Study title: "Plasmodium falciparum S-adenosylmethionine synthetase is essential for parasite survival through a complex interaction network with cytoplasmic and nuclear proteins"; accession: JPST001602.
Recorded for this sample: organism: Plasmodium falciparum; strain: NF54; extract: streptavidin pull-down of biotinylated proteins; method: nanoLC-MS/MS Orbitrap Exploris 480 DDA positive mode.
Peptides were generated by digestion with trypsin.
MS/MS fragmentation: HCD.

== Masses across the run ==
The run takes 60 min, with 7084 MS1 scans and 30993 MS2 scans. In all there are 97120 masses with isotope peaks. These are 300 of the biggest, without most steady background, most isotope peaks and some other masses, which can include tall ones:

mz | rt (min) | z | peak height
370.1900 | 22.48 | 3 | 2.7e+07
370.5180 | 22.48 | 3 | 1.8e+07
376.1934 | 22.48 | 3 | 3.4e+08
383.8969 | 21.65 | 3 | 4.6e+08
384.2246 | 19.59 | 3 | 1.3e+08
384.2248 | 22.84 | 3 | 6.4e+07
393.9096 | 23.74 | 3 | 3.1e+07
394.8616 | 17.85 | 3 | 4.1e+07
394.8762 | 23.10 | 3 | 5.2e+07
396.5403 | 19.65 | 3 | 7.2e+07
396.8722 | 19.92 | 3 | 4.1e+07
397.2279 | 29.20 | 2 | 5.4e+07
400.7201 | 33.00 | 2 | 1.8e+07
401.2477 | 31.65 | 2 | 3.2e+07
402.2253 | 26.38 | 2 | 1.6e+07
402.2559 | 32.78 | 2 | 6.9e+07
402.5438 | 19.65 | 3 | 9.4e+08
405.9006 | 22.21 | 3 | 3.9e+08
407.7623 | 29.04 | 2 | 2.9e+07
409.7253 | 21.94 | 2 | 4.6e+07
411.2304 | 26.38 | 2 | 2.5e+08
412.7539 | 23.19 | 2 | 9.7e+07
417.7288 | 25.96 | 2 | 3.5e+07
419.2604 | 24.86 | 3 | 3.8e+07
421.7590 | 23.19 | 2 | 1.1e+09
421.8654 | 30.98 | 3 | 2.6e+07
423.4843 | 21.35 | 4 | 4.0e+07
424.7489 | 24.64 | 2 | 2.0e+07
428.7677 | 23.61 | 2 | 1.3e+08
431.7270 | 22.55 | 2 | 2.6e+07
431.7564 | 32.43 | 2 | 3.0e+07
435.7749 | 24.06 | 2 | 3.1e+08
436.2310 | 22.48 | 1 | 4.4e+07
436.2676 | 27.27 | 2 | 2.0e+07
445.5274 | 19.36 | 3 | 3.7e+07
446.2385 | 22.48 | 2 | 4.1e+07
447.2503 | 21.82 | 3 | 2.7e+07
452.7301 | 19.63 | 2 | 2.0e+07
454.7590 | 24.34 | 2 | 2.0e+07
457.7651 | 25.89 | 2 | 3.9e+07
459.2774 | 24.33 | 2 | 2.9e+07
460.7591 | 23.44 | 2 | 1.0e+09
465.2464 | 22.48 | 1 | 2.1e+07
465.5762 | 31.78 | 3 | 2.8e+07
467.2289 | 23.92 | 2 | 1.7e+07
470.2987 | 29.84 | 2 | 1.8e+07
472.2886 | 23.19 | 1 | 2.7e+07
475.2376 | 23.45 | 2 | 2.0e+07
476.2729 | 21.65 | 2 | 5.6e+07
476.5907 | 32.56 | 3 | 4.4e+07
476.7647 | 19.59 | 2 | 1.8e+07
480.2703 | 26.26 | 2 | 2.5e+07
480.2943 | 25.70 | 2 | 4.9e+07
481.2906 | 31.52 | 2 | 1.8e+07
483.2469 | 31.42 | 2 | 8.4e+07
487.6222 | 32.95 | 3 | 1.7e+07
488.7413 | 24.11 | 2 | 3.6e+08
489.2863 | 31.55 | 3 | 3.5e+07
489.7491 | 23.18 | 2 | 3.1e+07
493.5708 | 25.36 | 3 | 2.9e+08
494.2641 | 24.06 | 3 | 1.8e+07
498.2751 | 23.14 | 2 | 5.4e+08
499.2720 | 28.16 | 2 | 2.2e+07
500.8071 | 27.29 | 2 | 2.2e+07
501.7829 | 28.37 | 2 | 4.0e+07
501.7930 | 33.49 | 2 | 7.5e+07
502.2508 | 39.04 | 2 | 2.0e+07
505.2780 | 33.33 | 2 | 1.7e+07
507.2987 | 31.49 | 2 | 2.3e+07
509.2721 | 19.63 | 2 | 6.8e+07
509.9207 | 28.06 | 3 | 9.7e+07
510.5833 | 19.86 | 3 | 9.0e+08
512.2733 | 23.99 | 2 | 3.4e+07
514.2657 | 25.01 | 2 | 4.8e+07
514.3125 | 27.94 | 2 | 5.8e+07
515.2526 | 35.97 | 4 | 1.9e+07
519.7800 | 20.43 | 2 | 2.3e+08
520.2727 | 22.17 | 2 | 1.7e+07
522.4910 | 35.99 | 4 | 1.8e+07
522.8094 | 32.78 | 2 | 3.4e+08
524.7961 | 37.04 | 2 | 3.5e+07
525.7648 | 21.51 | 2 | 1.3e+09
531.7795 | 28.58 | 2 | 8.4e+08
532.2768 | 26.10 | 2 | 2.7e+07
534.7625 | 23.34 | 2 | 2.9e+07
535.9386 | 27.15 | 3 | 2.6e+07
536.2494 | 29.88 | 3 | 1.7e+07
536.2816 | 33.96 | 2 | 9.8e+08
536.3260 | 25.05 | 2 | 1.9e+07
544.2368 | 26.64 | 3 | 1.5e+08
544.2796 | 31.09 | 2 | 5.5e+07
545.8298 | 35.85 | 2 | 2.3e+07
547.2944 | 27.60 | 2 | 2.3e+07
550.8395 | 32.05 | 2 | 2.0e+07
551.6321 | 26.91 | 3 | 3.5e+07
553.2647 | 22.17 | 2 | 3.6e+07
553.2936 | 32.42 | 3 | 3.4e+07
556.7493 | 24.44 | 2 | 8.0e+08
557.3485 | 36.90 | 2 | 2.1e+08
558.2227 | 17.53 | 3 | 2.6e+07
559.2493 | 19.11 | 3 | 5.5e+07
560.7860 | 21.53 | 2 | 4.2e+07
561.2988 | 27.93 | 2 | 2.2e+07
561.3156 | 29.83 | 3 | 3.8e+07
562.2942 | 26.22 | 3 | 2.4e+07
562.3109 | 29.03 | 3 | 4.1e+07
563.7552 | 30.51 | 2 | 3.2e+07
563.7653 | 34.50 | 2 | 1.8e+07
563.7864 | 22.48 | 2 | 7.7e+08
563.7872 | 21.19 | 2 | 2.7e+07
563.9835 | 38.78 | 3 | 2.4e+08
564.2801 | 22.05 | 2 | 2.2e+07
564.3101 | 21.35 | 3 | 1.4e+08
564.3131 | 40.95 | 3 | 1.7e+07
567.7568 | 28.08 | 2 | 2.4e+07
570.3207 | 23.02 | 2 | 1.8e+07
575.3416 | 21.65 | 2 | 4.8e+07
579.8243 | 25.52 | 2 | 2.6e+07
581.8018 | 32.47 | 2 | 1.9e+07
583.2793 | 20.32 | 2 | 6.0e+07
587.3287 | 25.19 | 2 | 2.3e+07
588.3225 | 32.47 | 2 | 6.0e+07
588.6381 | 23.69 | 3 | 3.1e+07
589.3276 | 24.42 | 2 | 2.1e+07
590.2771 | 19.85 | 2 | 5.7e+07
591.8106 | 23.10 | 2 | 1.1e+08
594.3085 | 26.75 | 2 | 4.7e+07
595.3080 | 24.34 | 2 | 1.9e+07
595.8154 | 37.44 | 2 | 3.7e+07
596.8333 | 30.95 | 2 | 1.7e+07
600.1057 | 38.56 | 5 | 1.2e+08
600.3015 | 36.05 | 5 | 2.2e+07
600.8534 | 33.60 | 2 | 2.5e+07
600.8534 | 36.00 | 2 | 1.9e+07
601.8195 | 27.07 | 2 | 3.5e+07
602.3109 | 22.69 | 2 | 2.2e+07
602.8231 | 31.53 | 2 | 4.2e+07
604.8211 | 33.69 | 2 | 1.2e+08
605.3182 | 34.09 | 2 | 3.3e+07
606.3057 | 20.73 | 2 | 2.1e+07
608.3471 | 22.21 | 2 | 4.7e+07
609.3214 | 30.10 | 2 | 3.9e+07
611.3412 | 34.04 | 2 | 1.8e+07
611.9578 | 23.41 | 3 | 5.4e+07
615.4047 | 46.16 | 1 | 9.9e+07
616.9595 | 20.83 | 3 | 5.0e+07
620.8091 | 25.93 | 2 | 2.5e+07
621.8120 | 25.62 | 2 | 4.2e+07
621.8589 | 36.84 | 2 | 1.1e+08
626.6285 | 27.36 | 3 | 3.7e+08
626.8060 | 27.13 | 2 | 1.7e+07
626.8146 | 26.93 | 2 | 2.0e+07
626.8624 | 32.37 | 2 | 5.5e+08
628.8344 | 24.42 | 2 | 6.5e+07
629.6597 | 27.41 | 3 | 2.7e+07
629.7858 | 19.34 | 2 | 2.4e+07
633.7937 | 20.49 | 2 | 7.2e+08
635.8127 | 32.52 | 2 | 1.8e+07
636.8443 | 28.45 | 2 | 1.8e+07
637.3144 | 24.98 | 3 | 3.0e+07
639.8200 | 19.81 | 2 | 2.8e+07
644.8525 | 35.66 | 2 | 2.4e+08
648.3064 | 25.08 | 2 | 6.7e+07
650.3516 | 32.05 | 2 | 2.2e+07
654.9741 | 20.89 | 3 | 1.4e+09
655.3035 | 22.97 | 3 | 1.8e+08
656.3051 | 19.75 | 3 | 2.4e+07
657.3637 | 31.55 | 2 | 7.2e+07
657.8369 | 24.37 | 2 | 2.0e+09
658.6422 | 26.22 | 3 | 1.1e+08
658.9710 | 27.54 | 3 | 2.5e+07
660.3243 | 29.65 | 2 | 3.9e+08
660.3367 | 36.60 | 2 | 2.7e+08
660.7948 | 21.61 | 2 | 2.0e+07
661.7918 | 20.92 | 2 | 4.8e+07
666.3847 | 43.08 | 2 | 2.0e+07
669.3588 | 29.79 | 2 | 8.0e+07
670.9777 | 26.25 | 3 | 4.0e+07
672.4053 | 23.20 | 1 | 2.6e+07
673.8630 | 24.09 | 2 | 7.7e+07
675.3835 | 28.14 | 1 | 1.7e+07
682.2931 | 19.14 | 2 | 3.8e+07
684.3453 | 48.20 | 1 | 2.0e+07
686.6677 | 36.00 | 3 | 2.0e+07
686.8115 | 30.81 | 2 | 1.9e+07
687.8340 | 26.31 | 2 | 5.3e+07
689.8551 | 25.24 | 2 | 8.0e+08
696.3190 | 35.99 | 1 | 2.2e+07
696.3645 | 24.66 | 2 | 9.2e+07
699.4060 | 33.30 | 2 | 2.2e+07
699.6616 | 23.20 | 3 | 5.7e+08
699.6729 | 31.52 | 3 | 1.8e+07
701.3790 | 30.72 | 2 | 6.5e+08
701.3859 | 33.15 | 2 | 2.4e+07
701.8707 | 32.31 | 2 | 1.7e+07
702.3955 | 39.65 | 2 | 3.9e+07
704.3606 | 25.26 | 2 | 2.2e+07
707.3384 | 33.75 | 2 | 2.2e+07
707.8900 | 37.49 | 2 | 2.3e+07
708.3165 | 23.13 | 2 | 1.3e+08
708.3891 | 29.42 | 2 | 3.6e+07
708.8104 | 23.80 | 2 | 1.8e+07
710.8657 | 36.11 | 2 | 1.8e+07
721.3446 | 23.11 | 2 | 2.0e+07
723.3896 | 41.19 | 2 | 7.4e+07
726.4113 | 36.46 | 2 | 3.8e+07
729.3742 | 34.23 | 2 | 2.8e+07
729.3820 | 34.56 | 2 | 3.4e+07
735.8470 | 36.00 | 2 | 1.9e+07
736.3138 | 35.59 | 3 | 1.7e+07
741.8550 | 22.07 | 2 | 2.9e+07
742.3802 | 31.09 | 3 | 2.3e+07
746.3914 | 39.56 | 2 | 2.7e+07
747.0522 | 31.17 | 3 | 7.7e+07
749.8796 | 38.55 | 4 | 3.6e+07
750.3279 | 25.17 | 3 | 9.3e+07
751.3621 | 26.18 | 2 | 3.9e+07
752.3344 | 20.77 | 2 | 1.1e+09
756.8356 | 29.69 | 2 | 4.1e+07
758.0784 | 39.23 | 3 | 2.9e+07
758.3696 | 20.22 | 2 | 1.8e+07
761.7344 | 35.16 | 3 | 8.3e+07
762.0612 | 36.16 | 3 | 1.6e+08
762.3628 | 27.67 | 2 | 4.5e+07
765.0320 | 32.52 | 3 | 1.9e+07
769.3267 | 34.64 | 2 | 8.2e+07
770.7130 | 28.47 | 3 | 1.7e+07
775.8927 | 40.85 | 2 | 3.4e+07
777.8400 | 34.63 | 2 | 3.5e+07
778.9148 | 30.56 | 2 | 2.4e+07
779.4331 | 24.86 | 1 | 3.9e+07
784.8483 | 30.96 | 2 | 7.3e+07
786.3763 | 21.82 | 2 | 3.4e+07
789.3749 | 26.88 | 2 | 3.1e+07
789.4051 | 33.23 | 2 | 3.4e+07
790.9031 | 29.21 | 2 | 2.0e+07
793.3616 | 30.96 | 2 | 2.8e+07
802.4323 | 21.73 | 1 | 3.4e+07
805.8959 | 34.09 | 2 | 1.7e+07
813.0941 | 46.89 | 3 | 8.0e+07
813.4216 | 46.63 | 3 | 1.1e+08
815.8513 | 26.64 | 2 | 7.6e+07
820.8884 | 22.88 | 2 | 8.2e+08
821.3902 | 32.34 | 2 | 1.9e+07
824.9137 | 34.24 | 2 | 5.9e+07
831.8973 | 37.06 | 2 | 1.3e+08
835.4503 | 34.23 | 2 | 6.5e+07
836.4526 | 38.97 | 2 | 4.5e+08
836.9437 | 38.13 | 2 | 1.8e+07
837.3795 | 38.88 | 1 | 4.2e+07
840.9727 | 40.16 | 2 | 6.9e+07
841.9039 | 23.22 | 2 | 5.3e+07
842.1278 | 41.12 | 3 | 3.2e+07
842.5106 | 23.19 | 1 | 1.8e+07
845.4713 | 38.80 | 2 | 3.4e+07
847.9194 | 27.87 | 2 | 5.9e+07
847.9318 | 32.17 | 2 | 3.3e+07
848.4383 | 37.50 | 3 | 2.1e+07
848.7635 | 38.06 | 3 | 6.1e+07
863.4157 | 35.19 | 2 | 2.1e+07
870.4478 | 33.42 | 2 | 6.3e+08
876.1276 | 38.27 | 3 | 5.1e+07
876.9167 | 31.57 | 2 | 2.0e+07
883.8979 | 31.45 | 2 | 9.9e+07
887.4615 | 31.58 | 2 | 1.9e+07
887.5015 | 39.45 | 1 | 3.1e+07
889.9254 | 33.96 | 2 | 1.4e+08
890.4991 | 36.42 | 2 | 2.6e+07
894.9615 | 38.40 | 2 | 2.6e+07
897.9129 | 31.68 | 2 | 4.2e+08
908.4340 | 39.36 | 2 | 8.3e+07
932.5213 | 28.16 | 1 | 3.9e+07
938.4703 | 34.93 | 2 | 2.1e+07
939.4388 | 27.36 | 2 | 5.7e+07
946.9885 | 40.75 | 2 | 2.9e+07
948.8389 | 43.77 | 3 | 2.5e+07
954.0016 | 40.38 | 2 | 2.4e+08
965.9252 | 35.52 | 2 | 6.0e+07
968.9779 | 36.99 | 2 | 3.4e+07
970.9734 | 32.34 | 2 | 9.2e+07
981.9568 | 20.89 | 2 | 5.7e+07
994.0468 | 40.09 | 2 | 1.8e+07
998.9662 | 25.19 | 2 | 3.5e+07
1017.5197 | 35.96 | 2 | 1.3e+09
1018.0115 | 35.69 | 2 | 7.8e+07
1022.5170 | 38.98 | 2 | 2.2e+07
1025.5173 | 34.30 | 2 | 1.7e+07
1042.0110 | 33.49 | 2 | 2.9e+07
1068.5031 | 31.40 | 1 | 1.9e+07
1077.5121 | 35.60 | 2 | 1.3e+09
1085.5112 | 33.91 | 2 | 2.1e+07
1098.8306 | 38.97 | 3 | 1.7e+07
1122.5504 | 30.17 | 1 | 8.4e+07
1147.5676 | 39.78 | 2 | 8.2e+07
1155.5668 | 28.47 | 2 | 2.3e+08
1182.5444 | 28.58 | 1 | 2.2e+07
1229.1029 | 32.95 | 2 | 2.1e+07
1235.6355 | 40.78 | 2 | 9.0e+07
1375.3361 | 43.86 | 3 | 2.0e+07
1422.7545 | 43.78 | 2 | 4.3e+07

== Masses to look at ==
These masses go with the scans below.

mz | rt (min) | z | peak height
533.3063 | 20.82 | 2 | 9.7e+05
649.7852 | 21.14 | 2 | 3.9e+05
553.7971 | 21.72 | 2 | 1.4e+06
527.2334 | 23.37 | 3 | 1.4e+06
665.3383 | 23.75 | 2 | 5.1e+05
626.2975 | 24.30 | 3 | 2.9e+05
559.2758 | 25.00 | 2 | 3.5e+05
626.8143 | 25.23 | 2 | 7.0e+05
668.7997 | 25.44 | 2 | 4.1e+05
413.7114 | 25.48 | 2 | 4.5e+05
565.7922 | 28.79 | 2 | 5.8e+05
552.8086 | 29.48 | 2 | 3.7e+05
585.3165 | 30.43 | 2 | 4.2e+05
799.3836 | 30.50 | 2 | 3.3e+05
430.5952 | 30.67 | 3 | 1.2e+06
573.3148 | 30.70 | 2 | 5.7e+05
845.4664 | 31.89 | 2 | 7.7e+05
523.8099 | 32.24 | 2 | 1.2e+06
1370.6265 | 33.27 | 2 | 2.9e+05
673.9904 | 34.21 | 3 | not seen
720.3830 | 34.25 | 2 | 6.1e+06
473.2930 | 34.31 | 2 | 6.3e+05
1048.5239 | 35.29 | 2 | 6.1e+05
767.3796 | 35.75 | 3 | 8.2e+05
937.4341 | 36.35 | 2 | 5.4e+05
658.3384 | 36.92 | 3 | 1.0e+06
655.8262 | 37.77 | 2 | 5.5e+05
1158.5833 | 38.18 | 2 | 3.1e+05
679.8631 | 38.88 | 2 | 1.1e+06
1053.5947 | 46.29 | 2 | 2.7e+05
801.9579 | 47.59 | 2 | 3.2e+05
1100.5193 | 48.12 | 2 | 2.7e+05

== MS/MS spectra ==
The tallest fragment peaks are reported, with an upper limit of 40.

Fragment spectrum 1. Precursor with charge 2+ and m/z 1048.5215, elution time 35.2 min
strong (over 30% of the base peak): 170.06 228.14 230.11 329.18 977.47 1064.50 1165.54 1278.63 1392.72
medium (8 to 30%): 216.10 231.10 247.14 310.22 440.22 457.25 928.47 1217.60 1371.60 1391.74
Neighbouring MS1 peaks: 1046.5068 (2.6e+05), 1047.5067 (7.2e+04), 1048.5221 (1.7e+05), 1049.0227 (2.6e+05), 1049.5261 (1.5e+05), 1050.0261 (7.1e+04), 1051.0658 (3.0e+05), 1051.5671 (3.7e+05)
Peptide: unknown

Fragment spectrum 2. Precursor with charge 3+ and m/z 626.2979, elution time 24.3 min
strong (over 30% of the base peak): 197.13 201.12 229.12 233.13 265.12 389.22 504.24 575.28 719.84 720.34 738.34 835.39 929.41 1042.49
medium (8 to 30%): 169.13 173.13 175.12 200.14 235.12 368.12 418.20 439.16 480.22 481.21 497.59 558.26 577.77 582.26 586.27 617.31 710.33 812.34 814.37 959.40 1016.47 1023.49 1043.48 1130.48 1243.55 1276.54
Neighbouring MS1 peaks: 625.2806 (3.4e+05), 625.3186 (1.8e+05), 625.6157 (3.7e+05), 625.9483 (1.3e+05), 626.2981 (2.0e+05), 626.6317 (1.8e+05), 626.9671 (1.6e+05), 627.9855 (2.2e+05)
Peptide: IDYVAHDDIPYAN(+0.98)NQK [probable, 95%]
Peak identities:
929.41  b(8)+
575.28  y(5)+
835.39  y(7)+
738.34  y(6)+
1042.49  b(9)+
504.24  y(4)+
389.22  y(3)+
201.12  a(2)+
229.12  b(2)+
814.37  b(7)+
439.16  int AHDD
418.20  y(7)++
368.12  int HDD
481.21  int HDDI
558.26  y(5)-NH3+

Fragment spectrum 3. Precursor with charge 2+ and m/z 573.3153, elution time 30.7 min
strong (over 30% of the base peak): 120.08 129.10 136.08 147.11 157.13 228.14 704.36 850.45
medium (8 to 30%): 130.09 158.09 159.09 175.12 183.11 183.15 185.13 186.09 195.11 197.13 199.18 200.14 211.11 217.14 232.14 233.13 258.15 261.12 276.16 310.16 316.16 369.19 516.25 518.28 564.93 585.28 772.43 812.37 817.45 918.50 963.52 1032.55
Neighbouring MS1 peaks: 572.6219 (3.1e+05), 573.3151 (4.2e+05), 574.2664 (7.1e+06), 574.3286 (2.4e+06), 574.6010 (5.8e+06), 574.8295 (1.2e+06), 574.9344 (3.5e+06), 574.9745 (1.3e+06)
Peptide: INTLWLEEK [confident, 99%]
Peak identities:
704.36  y(5)+
147.11  y(1)+
129.10  y(1)-H2O+
228.14  b(2)+
258.15  y(2)-H2O+
918.50  y(7)+
130.09  y(1)-NH3+
159.09  imm(W)
518.28  y(4)+
1032.55  y(8)+
276.16  y(2)+
200.14  a(2)+
817.45  y(6)+
211.11  b(2)-NH3+

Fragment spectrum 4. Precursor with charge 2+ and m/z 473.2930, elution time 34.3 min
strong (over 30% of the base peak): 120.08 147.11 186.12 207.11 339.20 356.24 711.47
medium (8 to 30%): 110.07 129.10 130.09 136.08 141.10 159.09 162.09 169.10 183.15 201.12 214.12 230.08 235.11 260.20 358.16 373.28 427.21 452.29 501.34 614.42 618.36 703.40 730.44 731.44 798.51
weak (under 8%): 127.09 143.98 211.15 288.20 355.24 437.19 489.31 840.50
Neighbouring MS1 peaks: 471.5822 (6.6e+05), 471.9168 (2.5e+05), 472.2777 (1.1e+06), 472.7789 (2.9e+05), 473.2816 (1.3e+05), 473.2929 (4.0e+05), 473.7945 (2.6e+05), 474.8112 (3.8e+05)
Peptide: FSPIQILK [confident, 99%]
Peak identities:
120.08  imm(F)
207.11  a(2)+
356.24  y(6)++
711.47  y(6)+
147.11  y(1)+
339.20  int PIQ
129.10  y(1)-H2O+
260.20  y(2)+
452.29  int PIQI
130.09  y(1)-NH3+
235.11  b(2)+
501.34  y(4)+
183.15  int PI-CO
614.42  y(5)+
373.28  y(3)+
798.51  y(7)+
211.15  int PI
355.24  int IQI

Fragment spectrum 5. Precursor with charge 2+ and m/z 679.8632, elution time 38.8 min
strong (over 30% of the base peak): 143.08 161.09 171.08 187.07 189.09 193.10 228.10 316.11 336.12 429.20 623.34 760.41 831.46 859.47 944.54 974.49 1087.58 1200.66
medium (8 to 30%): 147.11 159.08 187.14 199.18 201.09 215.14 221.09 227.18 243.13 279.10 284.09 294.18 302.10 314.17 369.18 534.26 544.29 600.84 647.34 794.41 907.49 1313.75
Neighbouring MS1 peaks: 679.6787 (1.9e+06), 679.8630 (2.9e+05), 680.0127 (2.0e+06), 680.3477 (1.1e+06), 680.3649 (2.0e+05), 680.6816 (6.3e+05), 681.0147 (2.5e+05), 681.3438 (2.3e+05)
Peptide: EGDILALLETER [confident, 99%]
Peak identities:
831.46  y(7)+
944.54  y(8)+
187.07  b(2)+
159.08  a(2)+
647.34  y(5)+
302.10  b(3)+
284.09  b(3)-H2O+
534.26  y(4)+
Probable co-eluting peptide: STGYDAELILDVHSELFK (3+, m/z 679.68): y(1)+ 147.11, b(2)+ 189.09, y(2)+ 294.18, y(5)+ 623.34, y(7)+ 859.47, y(8)+ 974.49, y(9)+ 1087.58, y(10)+ 1200.66, y(11)+ 1313.75

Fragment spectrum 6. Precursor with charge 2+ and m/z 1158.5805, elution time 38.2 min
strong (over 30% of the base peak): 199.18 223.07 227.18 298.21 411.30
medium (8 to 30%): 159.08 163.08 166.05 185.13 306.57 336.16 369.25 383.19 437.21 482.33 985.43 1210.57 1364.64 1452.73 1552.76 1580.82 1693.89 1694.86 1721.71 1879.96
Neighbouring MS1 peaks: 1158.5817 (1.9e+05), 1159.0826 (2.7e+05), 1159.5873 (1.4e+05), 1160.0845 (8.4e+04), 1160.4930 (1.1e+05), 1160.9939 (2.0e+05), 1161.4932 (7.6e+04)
Peptide: LIALLANGEFHSGEQLGETLGM(+15.99) [probable, 90%]
Peak identities:
298.21  b(3)+
223.07  y(2)+
411.30  b(4)+
227.18  b(2)+
199.18  a(2)+
1693.89  b(16)+
166.05  y(1)+
336.16  y(3)+
159.08  y(2)-CH4SO+
437.21  y(4)+
1580.82  b(15)+
1879.96  b(18)+
369.25  int ALLA
185.13  int IA
1210.57  y(12)-CH4SO+
1452.73  b(14)+

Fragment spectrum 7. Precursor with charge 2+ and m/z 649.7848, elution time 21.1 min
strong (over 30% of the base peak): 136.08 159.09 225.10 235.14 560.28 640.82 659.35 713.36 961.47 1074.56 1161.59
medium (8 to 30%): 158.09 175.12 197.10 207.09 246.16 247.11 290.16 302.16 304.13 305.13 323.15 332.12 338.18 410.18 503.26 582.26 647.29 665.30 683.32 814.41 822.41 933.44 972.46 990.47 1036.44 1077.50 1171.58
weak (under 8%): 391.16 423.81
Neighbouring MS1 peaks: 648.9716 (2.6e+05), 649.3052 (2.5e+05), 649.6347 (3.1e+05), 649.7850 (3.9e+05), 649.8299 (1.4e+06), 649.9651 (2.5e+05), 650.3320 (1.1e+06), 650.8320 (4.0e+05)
Peptide: YVDDENMIDGK [possible, 60%]; or anything else [possible, 40%]
Peak identities:
136.08  imm(Y)
235.14  a(2)+
1036.44  y(9)+
Probable co-eluting peptide: HSIFTPETNPR (2+, m/z 649.83): y(1)+ 175.12, b(2)+ 225.10, b(3)+ 338.18, y(6)+ 713.36, y(7)+ 814.41, y(8)+ 961.47, y(9)+ 1074.56, y(10)+ 1161.59

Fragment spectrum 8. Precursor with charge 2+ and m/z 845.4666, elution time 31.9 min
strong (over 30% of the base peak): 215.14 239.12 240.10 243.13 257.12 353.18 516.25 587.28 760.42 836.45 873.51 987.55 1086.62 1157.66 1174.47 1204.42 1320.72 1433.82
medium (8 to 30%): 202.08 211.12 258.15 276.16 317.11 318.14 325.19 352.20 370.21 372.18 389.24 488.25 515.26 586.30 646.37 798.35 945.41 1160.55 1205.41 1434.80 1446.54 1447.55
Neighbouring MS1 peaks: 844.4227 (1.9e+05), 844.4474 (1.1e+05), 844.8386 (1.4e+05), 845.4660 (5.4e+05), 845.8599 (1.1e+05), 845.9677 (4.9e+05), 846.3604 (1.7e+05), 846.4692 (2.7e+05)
Peptide: QQLYAVNLNGSIIEK [confident, 99%]
Peak identities:
353.18  b(3)-NH3+
987.55  y(9)+
1157.66  y(11)+
1320.72  y(12)+
240.10  b(2)-NH3+
257.12  b(2)+
1086.62  y(10)+
516.25  b(4)-NH3+
836.45  prec-H2O++
239.12  b(2)-H2O+
1433.82  y(13)+
243.13  int IE
760.42  y(7)+
873.51  y(8)+
215.14  int IE-CO
587.28  b(5)-NH3+
352.20  b(3)-H2O+
646.37  y(6)+
389.24  y(3)+
258.15  y(2)-H2O+
276.16  y(2)+
370.21  b(3)+
515.26  b(4)-H2O+
586.30  b(5)-H2O+

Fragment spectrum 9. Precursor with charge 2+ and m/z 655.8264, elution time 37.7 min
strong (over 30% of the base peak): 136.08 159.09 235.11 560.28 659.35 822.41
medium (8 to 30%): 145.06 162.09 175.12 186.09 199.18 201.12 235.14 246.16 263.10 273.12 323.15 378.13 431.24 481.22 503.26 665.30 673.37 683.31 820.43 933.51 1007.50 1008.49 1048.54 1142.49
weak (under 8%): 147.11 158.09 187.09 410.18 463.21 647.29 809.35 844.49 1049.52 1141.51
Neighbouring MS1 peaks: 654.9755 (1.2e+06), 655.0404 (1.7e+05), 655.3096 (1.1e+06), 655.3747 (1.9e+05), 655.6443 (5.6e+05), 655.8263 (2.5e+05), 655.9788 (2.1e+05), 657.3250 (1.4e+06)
Peptide: DFDIFIEHFK [confident, 99%]
Peak identities:
560.28  y(4)+
235.11  a(2)+
378.13  b(3)+
820.43  y(6)+
263.10  b(2)+
1048.54  y(8)+
673.37  y(5)+
431.24  y(3)+
933.51  y(7)+
147.11  y(1)+
Probable co-eluting peptide: NAHSATTWSGQYVGGAEAR (3+, m/z 654.97): y(1)+ 175.12, b(2)+ 186.09, y(2)+ 246.16, b(3)+ 323.15, b(4)+ 410.18, b(5)+ 481.22, y(5)+ 503.26, y(7)+ 659.35, b(7)+ 683.31, y(8)+ 822.41

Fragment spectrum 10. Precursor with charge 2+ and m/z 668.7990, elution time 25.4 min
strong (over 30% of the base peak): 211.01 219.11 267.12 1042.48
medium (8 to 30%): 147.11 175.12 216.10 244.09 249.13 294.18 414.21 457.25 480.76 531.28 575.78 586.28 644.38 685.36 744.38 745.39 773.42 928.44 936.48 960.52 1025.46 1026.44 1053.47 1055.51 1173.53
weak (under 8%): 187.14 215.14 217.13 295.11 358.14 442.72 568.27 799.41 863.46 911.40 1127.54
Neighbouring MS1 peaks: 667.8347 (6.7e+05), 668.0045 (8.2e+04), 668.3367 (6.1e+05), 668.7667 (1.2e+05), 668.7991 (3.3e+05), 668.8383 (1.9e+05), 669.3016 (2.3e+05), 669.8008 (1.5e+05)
Peptide: YMNENVEYFK [confident, 99%]
Peak identities:
267.12  a(2)+
1042.48  y(8)+
147.11  y(1)+
457.25  y(3)+
294.18  y(2)+
685.36  y(5)+
1173.53  y(9)+
244.09  int NE
928.44  y(7)+
1025.46  y(8)-NH3+
216.10  int NE-CO
295.11  b(2)+
358.14  int NEN
799.41  y(6)+
568.27  y(4)-H2O+

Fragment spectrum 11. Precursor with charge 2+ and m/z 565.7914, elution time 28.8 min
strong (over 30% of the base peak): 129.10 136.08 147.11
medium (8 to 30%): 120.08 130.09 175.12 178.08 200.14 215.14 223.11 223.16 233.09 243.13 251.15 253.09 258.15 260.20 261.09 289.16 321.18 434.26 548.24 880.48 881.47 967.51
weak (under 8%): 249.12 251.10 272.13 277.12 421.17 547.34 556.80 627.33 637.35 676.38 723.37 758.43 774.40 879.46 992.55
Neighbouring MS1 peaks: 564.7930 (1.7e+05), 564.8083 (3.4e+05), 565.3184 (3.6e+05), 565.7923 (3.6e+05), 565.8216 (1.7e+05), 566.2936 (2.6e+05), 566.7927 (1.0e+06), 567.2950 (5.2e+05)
Peptide: YSGFEIISSK [confident, 99%]
Peak identities:
136.08  imm(Y)
147.11  y(1)+
129.10  y(1)-H2O+
223.11  a(2)+
120.08  imm(F)
880.48  y(8)+
967.51  y(9)+
215.14  int EI-CO
130.09  y(1)-NH3+
321.18  y(3)+
243.13  int EI
434.26  y(4)+
233.09  b(2)-H2O+
251.10  b(2)+
676.38  y(6)+
277.12  int FE
547.34  y(5)+
249.12  int FE-CO
421.17  int SGFE

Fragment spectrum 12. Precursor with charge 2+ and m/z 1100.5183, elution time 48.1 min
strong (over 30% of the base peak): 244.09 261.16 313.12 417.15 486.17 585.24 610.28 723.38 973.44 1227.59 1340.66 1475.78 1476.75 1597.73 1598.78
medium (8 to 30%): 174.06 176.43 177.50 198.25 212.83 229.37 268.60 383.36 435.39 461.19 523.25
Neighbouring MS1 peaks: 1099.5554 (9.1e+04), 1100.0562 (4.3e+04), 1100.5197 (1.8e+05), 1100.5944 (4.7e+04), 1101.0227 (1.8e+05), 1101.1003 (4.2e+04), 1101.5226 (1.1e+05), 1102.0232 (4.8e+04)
Peptide: (+42.01)-MNESVEQLFDELISDFNK [probable, 90%]
Peak identities:
486.17  b(4)-H2O+
610.28  y(5)+
585.24  b(5)-H2O+
1227.59  y(10)+
244.09  int NE
723.38  y(6)+
973.44  b(8)+
417.15  b(3)+
261.16  y(2)+
1340.66  y(11)+
523.25  y(4)+
174.06  b(1)+

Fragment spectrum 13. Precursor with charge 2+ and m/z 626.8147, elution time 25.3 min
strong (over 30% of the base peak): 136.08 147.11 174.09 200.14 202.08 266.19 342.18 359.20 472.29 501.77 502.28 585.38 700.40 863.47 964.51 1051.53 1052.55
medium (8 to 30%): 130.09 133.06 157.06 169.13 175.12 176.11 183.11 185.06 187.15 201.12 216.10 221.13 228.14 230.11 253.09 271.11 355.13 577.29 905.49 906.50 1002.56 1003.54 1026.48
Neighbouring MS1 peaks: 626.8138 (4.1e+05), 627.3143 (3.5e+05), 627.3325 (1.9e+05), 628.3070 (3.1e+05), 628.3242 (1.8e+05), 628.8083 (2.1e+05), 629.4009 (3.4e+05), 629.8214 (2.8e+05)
Peptide: NSSTYDIIPSR [confident, 99%]
Peak identities:
136.08  imm(Y)
359.20  y(3)+
700.40  y(6)+
1051.53  y(9)+
585.38  y(5)+
863.47  y(7)+
202.08  b(2)+
964.51  y(8)+
174.09  a(2)+
472.29  y(4)+
342.18  y(3)-NH3+
175.12  y(1)+
271.11  b(3)-H2O+
185.06  b(2)-NH3+

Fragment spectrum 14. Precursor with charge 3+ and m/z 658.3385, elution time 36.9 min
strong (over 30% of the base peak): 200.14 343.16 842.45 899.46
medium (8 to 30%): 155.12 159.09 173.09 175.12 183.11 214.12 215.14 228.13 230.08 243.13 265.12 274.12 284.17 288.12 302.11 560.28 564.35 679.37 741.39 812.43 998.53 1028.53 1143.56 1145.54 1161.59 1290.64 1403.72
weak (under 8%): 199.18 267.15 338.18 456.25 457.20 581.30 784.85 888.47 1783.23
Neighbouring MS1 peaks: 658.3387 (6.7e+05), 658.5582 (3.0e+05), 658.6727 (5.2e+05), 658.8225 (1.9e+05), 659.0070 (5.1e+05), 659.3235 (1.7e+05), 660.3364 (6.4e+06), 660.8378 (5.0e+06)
Peptide: NINDIIEYVSASQIEHK [confident, 99%]
Peak identities:
200.14  a(2)+
899.46  y(8)+
343.16  int IND
998.53  y(9)+
1143.56  b(10)-H2O+
228.13  b(2)+
1290.64  y(11)+
741.39  y(6)+
230.08  int ND
1161.59  b(10)+
215.14  int IE-CO
243.13  int IE
812.43  b(7)+
1403.72  y(12)+
284.17  y(2)+
267.15  y(2)-NH3+
581.30  y(10)++
457.20  b(4)+

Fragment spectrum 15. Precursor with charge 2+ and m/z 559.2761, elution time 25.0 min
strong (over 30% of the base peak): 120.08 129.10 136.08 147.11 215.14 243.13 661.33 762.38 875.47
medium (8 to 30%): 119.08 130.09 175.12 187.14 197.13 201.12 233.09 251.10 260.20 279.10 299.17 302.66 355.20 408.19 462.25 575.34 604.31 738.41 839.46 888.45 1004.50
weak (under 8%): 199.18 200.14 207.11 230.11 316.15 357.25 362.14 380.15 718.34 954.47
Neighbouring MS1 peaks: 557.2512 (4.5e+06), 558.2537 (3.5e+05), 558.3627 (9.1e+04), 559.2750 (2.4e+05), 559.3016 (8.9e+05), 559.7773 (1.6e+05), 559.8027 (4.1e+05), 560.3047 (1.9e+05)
Peptide: YDTYISDIK [confident, 99%]
Peak identities:
136.08  imm(Y)
147.11  y(1)+
129.10  y(1)-H2O+
260.20  y(2)+
251.10  a(2)+
279.10  b(2)+
130.09  y(1)-NH3+
839.46  y(7)+
462.25  y(4)+
575.34  y(5)+
738.41  y(6)+
954.47  y(8)+
362.14  b(3)-H2O+
380.15  b(3)+
316.15  int ISD

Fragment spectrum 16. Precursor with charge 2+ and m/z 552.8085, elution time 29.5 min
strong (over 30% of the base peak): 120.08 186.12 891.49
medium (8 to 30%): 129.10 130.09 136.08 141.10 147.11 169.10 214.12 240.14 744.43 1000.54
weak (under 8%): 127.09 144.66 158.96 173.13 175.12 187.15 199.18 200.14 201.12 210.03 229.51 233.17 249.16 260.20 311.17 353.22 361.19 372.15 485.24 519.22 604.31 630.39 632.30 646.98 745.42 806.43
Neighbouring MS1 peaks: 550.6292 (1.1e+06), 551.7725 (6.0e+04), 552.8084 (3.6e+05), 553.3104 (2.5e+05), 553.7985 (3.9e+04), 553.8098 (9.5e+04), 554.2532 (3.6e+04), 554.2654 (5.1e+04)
Peptide: NVFNEQLLK [confident, 99%]
Peak identities:
186.12  a(2)+
891.49  y(7)+
120.08  imm(F)
147.11  y(1)+
214.12  b(2)+
129.10  y(1)-H2O+
744.43  y(6)+
130.09  y(1)-NH3+
372.15  int NEQ
260.20  y(2)+
630.39  y(5)+
519.22  int FNEQ
361.19  b(3)+
485.24  int NEQL

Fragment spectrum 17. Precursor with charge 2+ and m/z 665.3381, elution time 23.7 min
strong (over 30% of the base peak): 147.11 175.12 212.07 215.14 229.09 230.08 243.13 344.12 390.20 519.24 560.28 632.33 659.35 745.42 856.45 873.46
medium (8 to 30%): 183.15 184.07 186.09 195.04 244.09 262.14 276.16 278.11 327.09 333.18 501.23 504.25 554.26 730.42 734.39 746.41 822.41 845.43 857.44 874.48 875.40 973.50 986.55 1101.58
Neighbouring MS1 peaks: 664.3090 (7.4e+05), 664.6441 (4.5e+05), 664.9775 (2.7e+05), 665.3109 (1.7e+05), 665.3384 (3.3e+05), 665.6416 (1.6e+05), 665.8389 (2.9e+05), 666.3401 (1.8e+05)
Peptide: NNDIQIIENEK [confident, 99%]
Peak identities:
344.12  b(3)+
215.14  int IE-CO
229.09  b(2)+
632.33  y(5)+
873.46  y(7)+
147.11  y(1)+
243.13  int IE
856.45  y(7)-NH3+
230.08  int ND
212.07  b(2)-NH3+
519.24  y(4)+
390.20  y(3)+
1101.58  y(9)+
327.09  b(3)-NH3+
276.16  y(2)+
501.23  y(4)-H2O+
986.55  y(8)+
244.09  int EN

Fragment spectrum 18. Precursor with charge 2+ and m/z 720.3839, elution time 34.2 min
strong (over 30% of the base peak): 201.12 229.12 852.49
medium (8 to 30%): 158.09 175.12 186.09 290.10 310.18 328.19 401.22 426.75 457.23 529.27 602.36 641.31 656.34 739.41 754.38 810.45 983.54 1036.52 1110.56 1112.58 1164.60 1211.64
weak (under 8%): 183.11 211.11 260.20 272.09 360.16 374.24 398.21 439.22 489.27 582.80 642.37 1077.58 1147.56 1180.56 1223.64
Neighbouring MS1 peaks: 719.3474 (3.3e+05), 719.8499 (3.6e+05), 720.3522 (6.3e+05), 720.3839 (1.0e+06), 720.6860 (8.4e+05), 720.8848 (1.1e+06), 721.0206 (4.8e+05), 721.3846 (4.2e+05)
Peptide: EVVEMPLLQPER [confident, 99%]
Peak identities:
852.49  y(7)+
229.12  b(2)+
201.12  a(2)+
1112.58  y(9)+
983.54  y(8)+
158.09  y(1)-NH3+
401.22  y(3)+
1211.64  y(10)+
457.23  b(4)+
310.18  b(3)-H2O+
328.19  b(3)+
175.12  y(1)+
529.27  y(4)+
426.75  y(7)++
211.11  b(2)-H2O+
439.22  b(4)-H2O+
360.16  int VEM

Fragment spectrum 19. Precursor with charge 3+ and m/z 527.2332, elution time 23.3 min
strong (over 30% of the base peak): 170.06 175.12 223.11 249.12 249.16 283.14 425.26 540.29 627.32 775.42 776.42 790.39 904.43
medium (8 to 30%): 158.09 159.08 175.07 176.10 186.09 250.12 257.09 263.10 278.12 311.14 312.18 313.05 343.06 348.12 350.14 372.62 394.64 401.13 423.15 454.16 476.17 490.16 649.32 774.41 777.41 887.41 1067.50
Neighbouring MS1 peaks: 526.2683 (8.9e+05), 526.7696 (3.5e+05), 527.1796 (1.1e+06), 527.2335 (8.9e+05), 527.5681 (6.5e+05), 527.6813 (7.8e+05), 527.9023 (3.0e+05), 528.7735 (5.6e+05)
Peptide: YFDSYNYSDIHR [confident, 99%]
Peak identities:
627.32  y(5)+
283.14  a(2)+
790.39  y(6)+
904.43  y(7)+
175.12  y(1)+
425.26  y(3)+
540.29  y(4)+
312.18  y(2)+
278.12  int YN
887.41  y(7)-NH3+
158.09  y(1)-NH3+
263.10  int FD
1067.50  y(8)+
350.14  int FDS
311.14  b(2)+

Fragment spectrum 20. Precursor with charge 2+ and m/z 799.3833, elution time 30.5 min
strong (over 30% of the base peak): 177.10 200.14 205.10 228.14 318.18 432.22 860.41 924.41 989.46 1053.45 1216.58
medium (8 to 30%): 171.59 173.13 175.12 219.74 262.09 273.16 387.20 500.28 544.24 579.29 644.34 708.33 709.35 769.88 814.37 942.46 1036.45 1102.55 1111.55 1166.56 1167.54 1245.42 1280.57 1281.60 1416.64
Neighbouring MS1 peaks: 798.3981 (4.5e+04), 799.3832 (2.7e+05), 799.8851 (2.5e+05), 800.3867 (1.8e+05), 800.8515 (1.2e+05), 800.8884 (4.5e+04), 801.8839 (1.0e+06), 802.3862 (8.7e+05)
Peptide: GFINIETDESGLM(+15.99)R [confident, 99%]
Peak identities:
1053.45  y(9)+
228.14  int IN
177.10  a(2)+
924.41  y(8)+
860.41  y(8)-CH4SO+
205.10  b(2)+
200.14  int IN-CO
1216.58  y(11)-CH4SO+
432.22  b(4)+
318.18  b(3)+
708.33  y(6)+
1280.57  y(11)+
1166.56  y(10)+
644.34  y(6)-CH4SO+
579.29  y(5)+
175.12  y(1)+

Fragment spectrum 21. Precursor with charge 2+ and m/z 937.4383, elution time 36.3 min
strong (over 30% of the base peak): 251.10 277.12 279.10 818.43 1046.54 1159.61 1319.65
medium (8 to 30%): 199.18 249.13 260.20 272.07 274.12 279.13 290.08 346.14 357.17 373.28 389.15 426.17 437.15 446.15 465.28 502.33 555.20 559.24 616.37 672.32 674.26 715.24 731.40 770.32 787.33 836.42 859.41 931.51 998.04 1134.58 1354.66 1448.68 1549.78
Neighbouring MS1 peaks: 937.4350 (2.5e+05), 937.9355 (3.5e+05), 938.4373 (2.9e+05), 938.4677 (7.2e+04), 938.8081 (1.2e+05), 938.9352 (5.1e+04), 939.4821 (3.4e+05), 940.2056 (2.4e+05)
Peptide: DYFEC(+57.02)IDLSDNEIIK [probable, 90%]
Peak identities:
251.10  a(2)+
1046.54  y(9)+
279.10  b(2)+
818.43  y(7)+
1159.61  y(10)+
277.12  int FE
1319.65  y(11)+
1448.68  y(12)+
426.17  b(3)+
931.51  y(8)+
437.15  int FEC(+57.02)
731.40  y(6)+
616.37  y(5)+
389.15  int C(+57.02)ID
373.28  y(3)+
260.20  y(2)+
249.13  int FE-CO
555.20  b(4)+
290.08  int EC(+57.02)
274.12  int C(+57.02)I
446.15  int SDNE
502.33  y(4)+
715.24  b(5)+
272.07  int EC(+57.02)-H2O

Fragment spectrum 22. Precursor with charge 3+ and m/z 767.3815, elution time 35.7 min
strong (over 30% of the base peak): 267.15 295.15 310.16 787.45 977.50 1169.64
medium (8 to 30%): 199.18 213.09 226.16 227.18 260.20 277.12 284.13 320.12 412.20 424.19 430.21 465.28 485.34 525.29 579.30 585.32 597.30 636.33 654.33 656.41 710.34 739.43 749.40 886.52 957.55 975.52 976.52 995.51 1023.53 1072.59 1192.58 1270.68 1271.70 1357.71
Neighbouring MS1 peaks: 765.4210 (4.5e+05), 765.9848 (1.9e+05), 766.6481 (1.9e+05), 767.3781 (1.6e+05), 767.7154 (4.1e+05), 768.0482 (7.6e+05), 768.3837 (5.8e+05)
Peptide: no reliable match

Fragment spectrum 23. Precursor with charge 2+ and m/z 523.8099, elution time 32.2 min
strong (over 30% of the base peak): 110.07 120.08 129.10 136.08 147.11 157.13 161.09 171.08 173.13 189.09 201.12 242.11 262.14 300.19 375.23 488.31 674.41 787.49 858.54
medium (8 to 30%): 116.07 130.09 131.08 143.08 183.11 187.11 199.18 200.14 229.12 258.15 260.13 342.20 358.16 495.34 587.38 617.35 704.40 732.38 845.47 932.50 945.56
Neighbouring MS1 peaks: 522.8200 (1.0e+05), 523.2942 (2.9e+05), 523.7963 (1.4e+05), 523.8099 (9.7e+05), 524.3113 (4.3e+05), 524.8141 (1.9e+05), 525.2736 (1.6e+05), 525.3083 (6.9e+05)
Peptide: STEIKLLDK [probable, 85%]; or anything else [unlikely, 15%]
Peak identities:
161.09  a(2)+
171.08  b(2)-H2O+
858.54  y(7)+
189.09  b(2)+
147.11  y(1)+
129.10  y(1)-H2O+
375.23  y(3)+
488.31  y(4)+
300.19  y(5)-NH3++
262.14  y(2)+
130.09  y(1)-NH3+
342.20  int LLD

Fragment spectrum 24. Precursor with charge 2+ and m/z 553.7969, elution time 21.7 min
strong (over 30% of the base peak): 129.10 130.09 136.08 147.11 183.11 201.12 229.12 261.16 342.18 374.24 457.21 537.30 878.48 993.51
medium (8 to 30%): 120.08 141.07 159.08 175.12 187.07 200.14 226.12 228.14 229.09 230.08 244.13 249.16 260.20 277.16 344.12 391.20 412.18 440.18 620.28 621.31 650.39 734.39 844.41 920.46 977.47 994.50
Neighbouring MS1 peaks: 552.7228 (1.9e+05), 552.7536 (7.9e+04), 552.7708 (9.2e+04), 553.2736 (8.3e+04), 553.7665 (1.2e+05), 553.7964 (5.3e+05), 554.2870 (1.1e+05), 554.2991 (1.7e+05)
Peptide: LDNNIYINK [confident, 99%]
Peak identities:
129.10  y(1)-H2O+
261.16  y(2)+
537.30  y(4)+
136.08  imm(Y)
201.12  a(2)+
147.11  y(1)+
229.12  b(2)+
993.51  y(8)+
374.24  y(3)+
130.09  y(1)-NH3+
457.21  b(4)+
878.48  y(7)+
342.18  int NNI
229.09  int NN
228.14  int NI
344.12  int DNN
200.14  int NI-CO
277.16  int IY
244.13  y(2)-NH3+
391.20  int NIY
230.08  int DN
249.16  int IY-CO
650.39  y(5)+
440.18  b(4)-NH3+

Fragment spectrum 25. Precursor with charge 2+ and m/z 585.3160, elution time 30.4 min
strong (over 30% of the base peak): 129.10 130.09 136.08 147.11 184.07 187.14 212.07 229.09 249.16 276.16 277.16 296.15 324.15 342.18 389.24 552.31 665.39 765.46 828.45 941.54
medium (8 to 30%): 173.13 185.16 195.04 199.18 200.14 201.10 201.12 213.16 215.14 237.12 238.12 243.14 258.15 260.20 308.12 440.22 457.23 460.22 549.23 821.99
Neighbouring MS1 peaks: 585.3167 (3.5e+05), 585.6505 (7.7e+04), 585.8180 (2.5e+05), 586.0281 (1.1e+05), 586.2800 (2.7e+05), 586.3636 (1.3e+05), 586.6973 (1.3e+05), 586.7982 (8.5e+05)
Peptide: NNLYLYLEK [confident, 99%]
Peak identities:
136.08  imm(Y)
828.45  y(6)+
229.09  b(2)+
129.10  y(1)-H2O+
665.39  y(5)+
277.16  int LY
552.31  y(4)+
212.07  b(2)-NH3+
147.11  y(1)+
389.24  y(3)+
941.54  y(7)+
249.16  int LY-CO
276.16  y(2)+
130.09  y(1)-NH3+
342.18  b(3)+
440.22  int YLY
258.15  y(2)-H2O+
243.14  int LE
215.14  int LE-CO
201.10  a(2)+

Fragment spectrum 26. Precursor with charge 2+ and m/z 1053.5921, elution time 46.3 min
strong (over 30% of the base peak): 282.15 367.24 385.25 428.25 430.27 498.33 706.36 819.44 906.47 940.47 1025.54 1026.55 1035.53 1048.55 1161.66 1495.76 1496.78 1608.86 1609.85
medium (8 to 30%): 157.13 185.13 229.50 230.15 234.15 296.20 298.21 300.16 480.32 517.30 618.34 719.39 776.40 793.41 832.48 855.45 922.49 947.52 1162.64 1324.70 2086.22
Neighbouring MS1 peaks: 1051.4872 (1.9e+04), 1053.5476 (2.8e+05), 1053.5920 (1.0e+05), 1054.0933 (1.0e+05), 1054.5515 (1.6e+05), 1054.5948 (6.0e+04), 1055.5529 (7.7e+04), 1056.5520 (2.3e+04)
Peptide: LAISLLGNYLTDLTTSPVSK [confident, 99%]
Peak identities:
1495.76  y(14)+
367.24  b(4)-H2O+
430.27  y(4)+
385.25  b(4)+
1048.55  y(10)+
1161.66  y(11)+
1608.86  y(15)+
498.33  b(5)+
832.48  y(8)+
480.32  b(5)-H2O+
517.30  y(5)+
185.13  b(2)+
1324.70  y(12)+
618.34  y(6)+
234.15  y(2)+
719.39  y(7)+
298.21  b(3)+
947.52  y(9)+
157.13  a(2)+

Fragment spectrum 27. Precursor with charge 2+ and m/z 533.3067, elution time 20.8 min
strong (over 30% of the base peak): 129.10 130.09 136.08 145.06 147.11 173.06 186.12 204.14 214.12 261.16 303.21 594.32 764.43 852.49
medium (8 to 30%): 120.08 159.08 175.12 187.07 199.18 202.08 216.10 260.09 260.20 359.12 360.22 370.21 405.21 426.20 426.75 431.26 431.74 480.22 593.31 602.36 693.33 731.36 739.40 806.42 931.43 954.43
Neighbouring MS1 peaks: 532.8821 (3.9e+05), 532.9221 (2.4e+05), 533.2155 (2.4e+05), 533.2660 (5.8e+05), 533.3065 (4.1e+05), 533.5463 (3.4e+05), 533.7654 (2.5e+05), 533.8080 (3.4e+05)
Peptide: NVIHNDIIK [confident, 99%]
Peak identities:
186.12  a(2)+
129.10  y(1)-H2O+
147.11  y(1)+
852.49  y(7)+
214.12  b(2)+
130.09  y(1)-NH3+
739.40  y(6)+
370.21  y(6)++
480.22  int IHND
602.36  y(5)+
693.33  b(6)+
426.75  y(7)++
806.42  b(7)+
260.20  y(2)+

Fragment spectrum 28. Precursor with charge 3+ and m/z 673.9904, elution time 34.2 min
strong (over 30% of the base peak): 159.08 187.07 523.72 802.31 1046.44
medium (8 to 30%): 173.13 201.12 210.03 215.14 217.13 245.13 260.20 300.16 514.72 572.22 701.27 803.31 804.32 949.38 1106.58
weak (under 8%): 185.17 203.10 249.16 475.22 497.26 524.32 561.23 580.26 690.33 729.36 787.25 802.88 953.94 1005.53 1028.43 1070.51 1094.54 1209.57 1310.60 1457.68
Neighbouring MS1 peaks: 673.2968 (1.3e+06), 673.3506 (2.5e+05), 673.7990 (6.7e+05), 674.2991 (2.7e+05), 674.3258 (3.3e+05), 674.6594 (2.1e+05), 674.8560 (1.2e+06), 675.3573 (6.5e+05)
Peptide: ISNTFFTDFEKGEEDLK [probable, 90%]
Peak identities:
260.20  y(2)+
201.12  b(2)+
173.13  a(2)+
802.88  y(13)++
729.36  y(12)++
1310.60  y(11)+
1457.68  y(12)+
690.33  y(6)+
1094.54  y(9)+
953.94  y(16)++
1209.57  y(10)+

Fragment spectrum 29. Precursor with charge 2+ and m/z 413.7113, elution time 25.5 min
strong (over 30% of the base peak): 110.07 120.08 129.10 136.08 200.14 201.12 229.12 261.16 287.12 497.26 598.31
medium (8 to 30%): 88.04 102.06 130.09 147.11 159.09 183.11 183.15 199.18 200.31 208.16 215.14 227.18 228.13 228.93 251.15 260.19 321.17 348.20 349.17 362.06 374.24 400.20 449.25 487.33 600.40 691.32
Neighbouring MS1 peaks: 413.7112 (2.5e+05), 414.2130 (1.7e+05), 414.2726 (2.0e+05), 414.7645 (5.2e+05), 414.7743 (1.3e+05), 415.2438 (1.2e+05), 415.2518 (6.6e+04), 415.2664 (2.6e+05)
Peptide: no confident match

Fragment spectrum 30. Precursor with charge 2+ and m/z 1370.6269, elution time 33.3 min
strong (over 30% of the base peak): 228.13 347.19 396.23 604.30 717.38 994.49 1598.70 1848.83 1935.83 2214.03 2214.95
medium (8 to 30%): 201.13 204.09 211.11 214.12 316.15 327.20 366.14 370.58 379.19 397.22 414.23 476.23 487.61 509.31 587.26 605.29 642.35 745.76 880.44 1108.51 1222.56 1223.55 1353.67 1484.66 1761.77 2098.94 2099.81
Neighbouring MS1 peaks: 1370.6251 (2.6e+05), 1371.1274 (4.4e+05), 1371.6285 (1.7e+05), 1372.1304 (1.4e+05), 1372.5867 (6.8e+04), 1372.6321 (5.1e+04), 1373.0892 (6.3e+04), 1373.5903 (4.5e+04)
Peptide: LNVSIDYSSYNDFNNNYIQEAEK [confident, 99%]
Peak identities:
228.13  b(2)+
604.30  y(5)+
396.23  b(4)-H2O+
1935.83  y(16)+
717.38  y(6)+
1598.70  y(13)+
1848.83  y(15)+
347.19  y(3)+
994.49  y(8)+
1484.66  y(12)+
509.31  b(5)-H2O+
1108.51  y(9)+
880.44  y(7)+
476.23  y(4)+
1761.77  y(14)+
327.20  b(3)+
414.23  b(4)+
1222.56  y(10)+
587.26  y(5)-NH3+
642.35  b(6)+
211.11  b(2)-NH3+
316.15  int SID
214.12  int NV

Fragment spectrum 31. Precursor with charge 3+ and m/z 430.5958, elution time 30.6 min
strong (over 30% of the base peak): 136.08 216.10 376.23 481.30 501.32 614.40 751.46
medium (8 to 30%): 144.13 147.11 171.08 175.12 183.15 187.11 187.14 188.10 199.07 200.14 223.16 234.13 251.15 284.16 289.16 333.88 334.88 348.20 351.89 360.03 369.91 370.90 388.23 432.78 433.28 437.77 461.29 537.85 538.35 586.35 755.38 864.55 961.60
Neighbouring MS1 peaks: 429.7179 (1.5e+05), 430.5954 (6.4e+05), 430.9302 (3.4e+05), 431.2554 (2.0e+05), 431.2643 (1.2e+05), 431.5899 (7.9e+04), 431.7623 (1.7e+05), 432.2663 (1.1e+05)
Peptide: TNIPLHILVNR [confident, 99%]
Peak identities:
376.23  y(6)++
216.10  b(2)+
501.32  y(4)+
614.40  y(5)+
481.30  y(8)++
751.46  y(6)+
348.20  int PLH
251.15  int LH
961.60  y(8)+
388.23  y(3)+
175.12  y(1)+
199.07  b(2)-NH3+
864.55  y(7)+
461.29  int IPLH
223.16  int LH-CO
586.35  y(10)-NH3++
432.78  y(7)++
289.16  y(2)+
538.35  y(9)++ M+1
537.85  y(9)++
188.10  a(2)+

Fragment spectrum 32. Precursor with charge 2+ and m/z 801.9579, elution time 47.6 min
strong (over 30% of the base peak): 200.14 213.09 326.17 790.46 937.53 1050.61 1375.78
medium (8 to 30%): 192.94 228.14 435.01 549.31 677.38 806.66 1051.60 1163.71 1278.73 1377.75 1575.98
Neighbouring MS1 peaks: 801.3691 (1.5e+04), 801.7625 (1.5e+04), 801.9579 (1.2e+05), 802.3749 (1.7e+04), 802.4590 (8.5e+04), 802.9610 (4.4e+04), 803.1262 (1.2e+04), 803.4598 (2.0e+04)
Peptide: NLPDIIFIQFLNR [confident, 99%]
Peak identities:
937.53  y(7)+
200.14  a(2)+
1375.78  y(11)+
213.09  int PD
790.46  y(6)+
1050.61  y(8)+
228.14  b(2)+
677.38  y(5)+
1163.71  y(9)+
549.31  y(4)+
1278.73  y(10)+

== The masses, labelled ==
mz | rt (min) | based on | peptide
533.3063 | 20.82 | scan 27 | NVIHNDIIK
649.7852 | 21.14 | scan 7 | YVDDENMIDGK (uncertain)
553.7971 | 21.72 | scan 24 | LDNNIYINK
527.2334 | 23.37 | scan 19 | YFDSYNYSDIHR
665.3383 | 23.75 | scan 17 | NNDIQIIENEK
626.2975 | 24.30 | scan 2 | IDYVAHDDIPYAN(+0.98)NQK
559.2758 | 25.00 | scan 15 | YDTYISDIK
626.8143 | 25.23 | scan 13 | NSSTYDIIPSR
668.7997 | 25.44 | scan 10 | YMNENVEYFK
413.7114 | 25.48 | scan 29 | unassigned
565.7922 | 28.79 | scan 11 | YSGFEIISSK
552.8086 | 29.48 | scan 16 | NVFNEQLLK
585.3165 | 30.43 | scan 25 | NNLYLYLEK
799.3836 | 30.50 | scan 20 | GFINIETDESGLM(+15.99)R
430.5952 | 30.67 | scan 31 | TNIPLHILVNR
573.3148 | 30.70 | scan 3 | INTLWLEEK
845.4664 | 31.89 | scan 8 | QQLYAVNLNGSIIEK
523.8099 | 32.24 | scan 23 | STEIKLLDK
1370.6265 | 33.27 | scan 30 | LNVSIDYSSYNDFNNNYIQEAEK
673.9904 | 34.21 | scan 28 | ISNTFFTDFEKGEEDLK
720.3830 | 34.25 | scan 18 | EVVEMPLLQPER
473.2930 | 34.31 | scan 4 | FSPIQILK
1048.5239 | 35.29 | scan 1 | unassigned
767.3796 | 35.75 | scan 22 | unassigned
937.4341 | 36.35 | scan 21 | DYFEC(+57.02)IDLSDNEIIK
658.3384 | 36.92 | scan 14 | NINDIIEYVSASQIEHK
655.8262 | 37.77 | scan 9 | DFDIFIEHFK
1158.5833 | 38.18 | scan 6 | LIALLANGEFHSGEQLGETLGM(+15.99)
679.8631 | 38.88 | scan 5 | EGDILALLETER
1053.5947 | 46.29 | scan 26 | LAISLLGNYLTDLTTSPVSK
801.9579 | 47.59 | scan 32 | NLPDIIFIQFLNR
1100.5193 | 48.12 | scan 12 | (+42.01)-MNESVEQLFDELISDFNK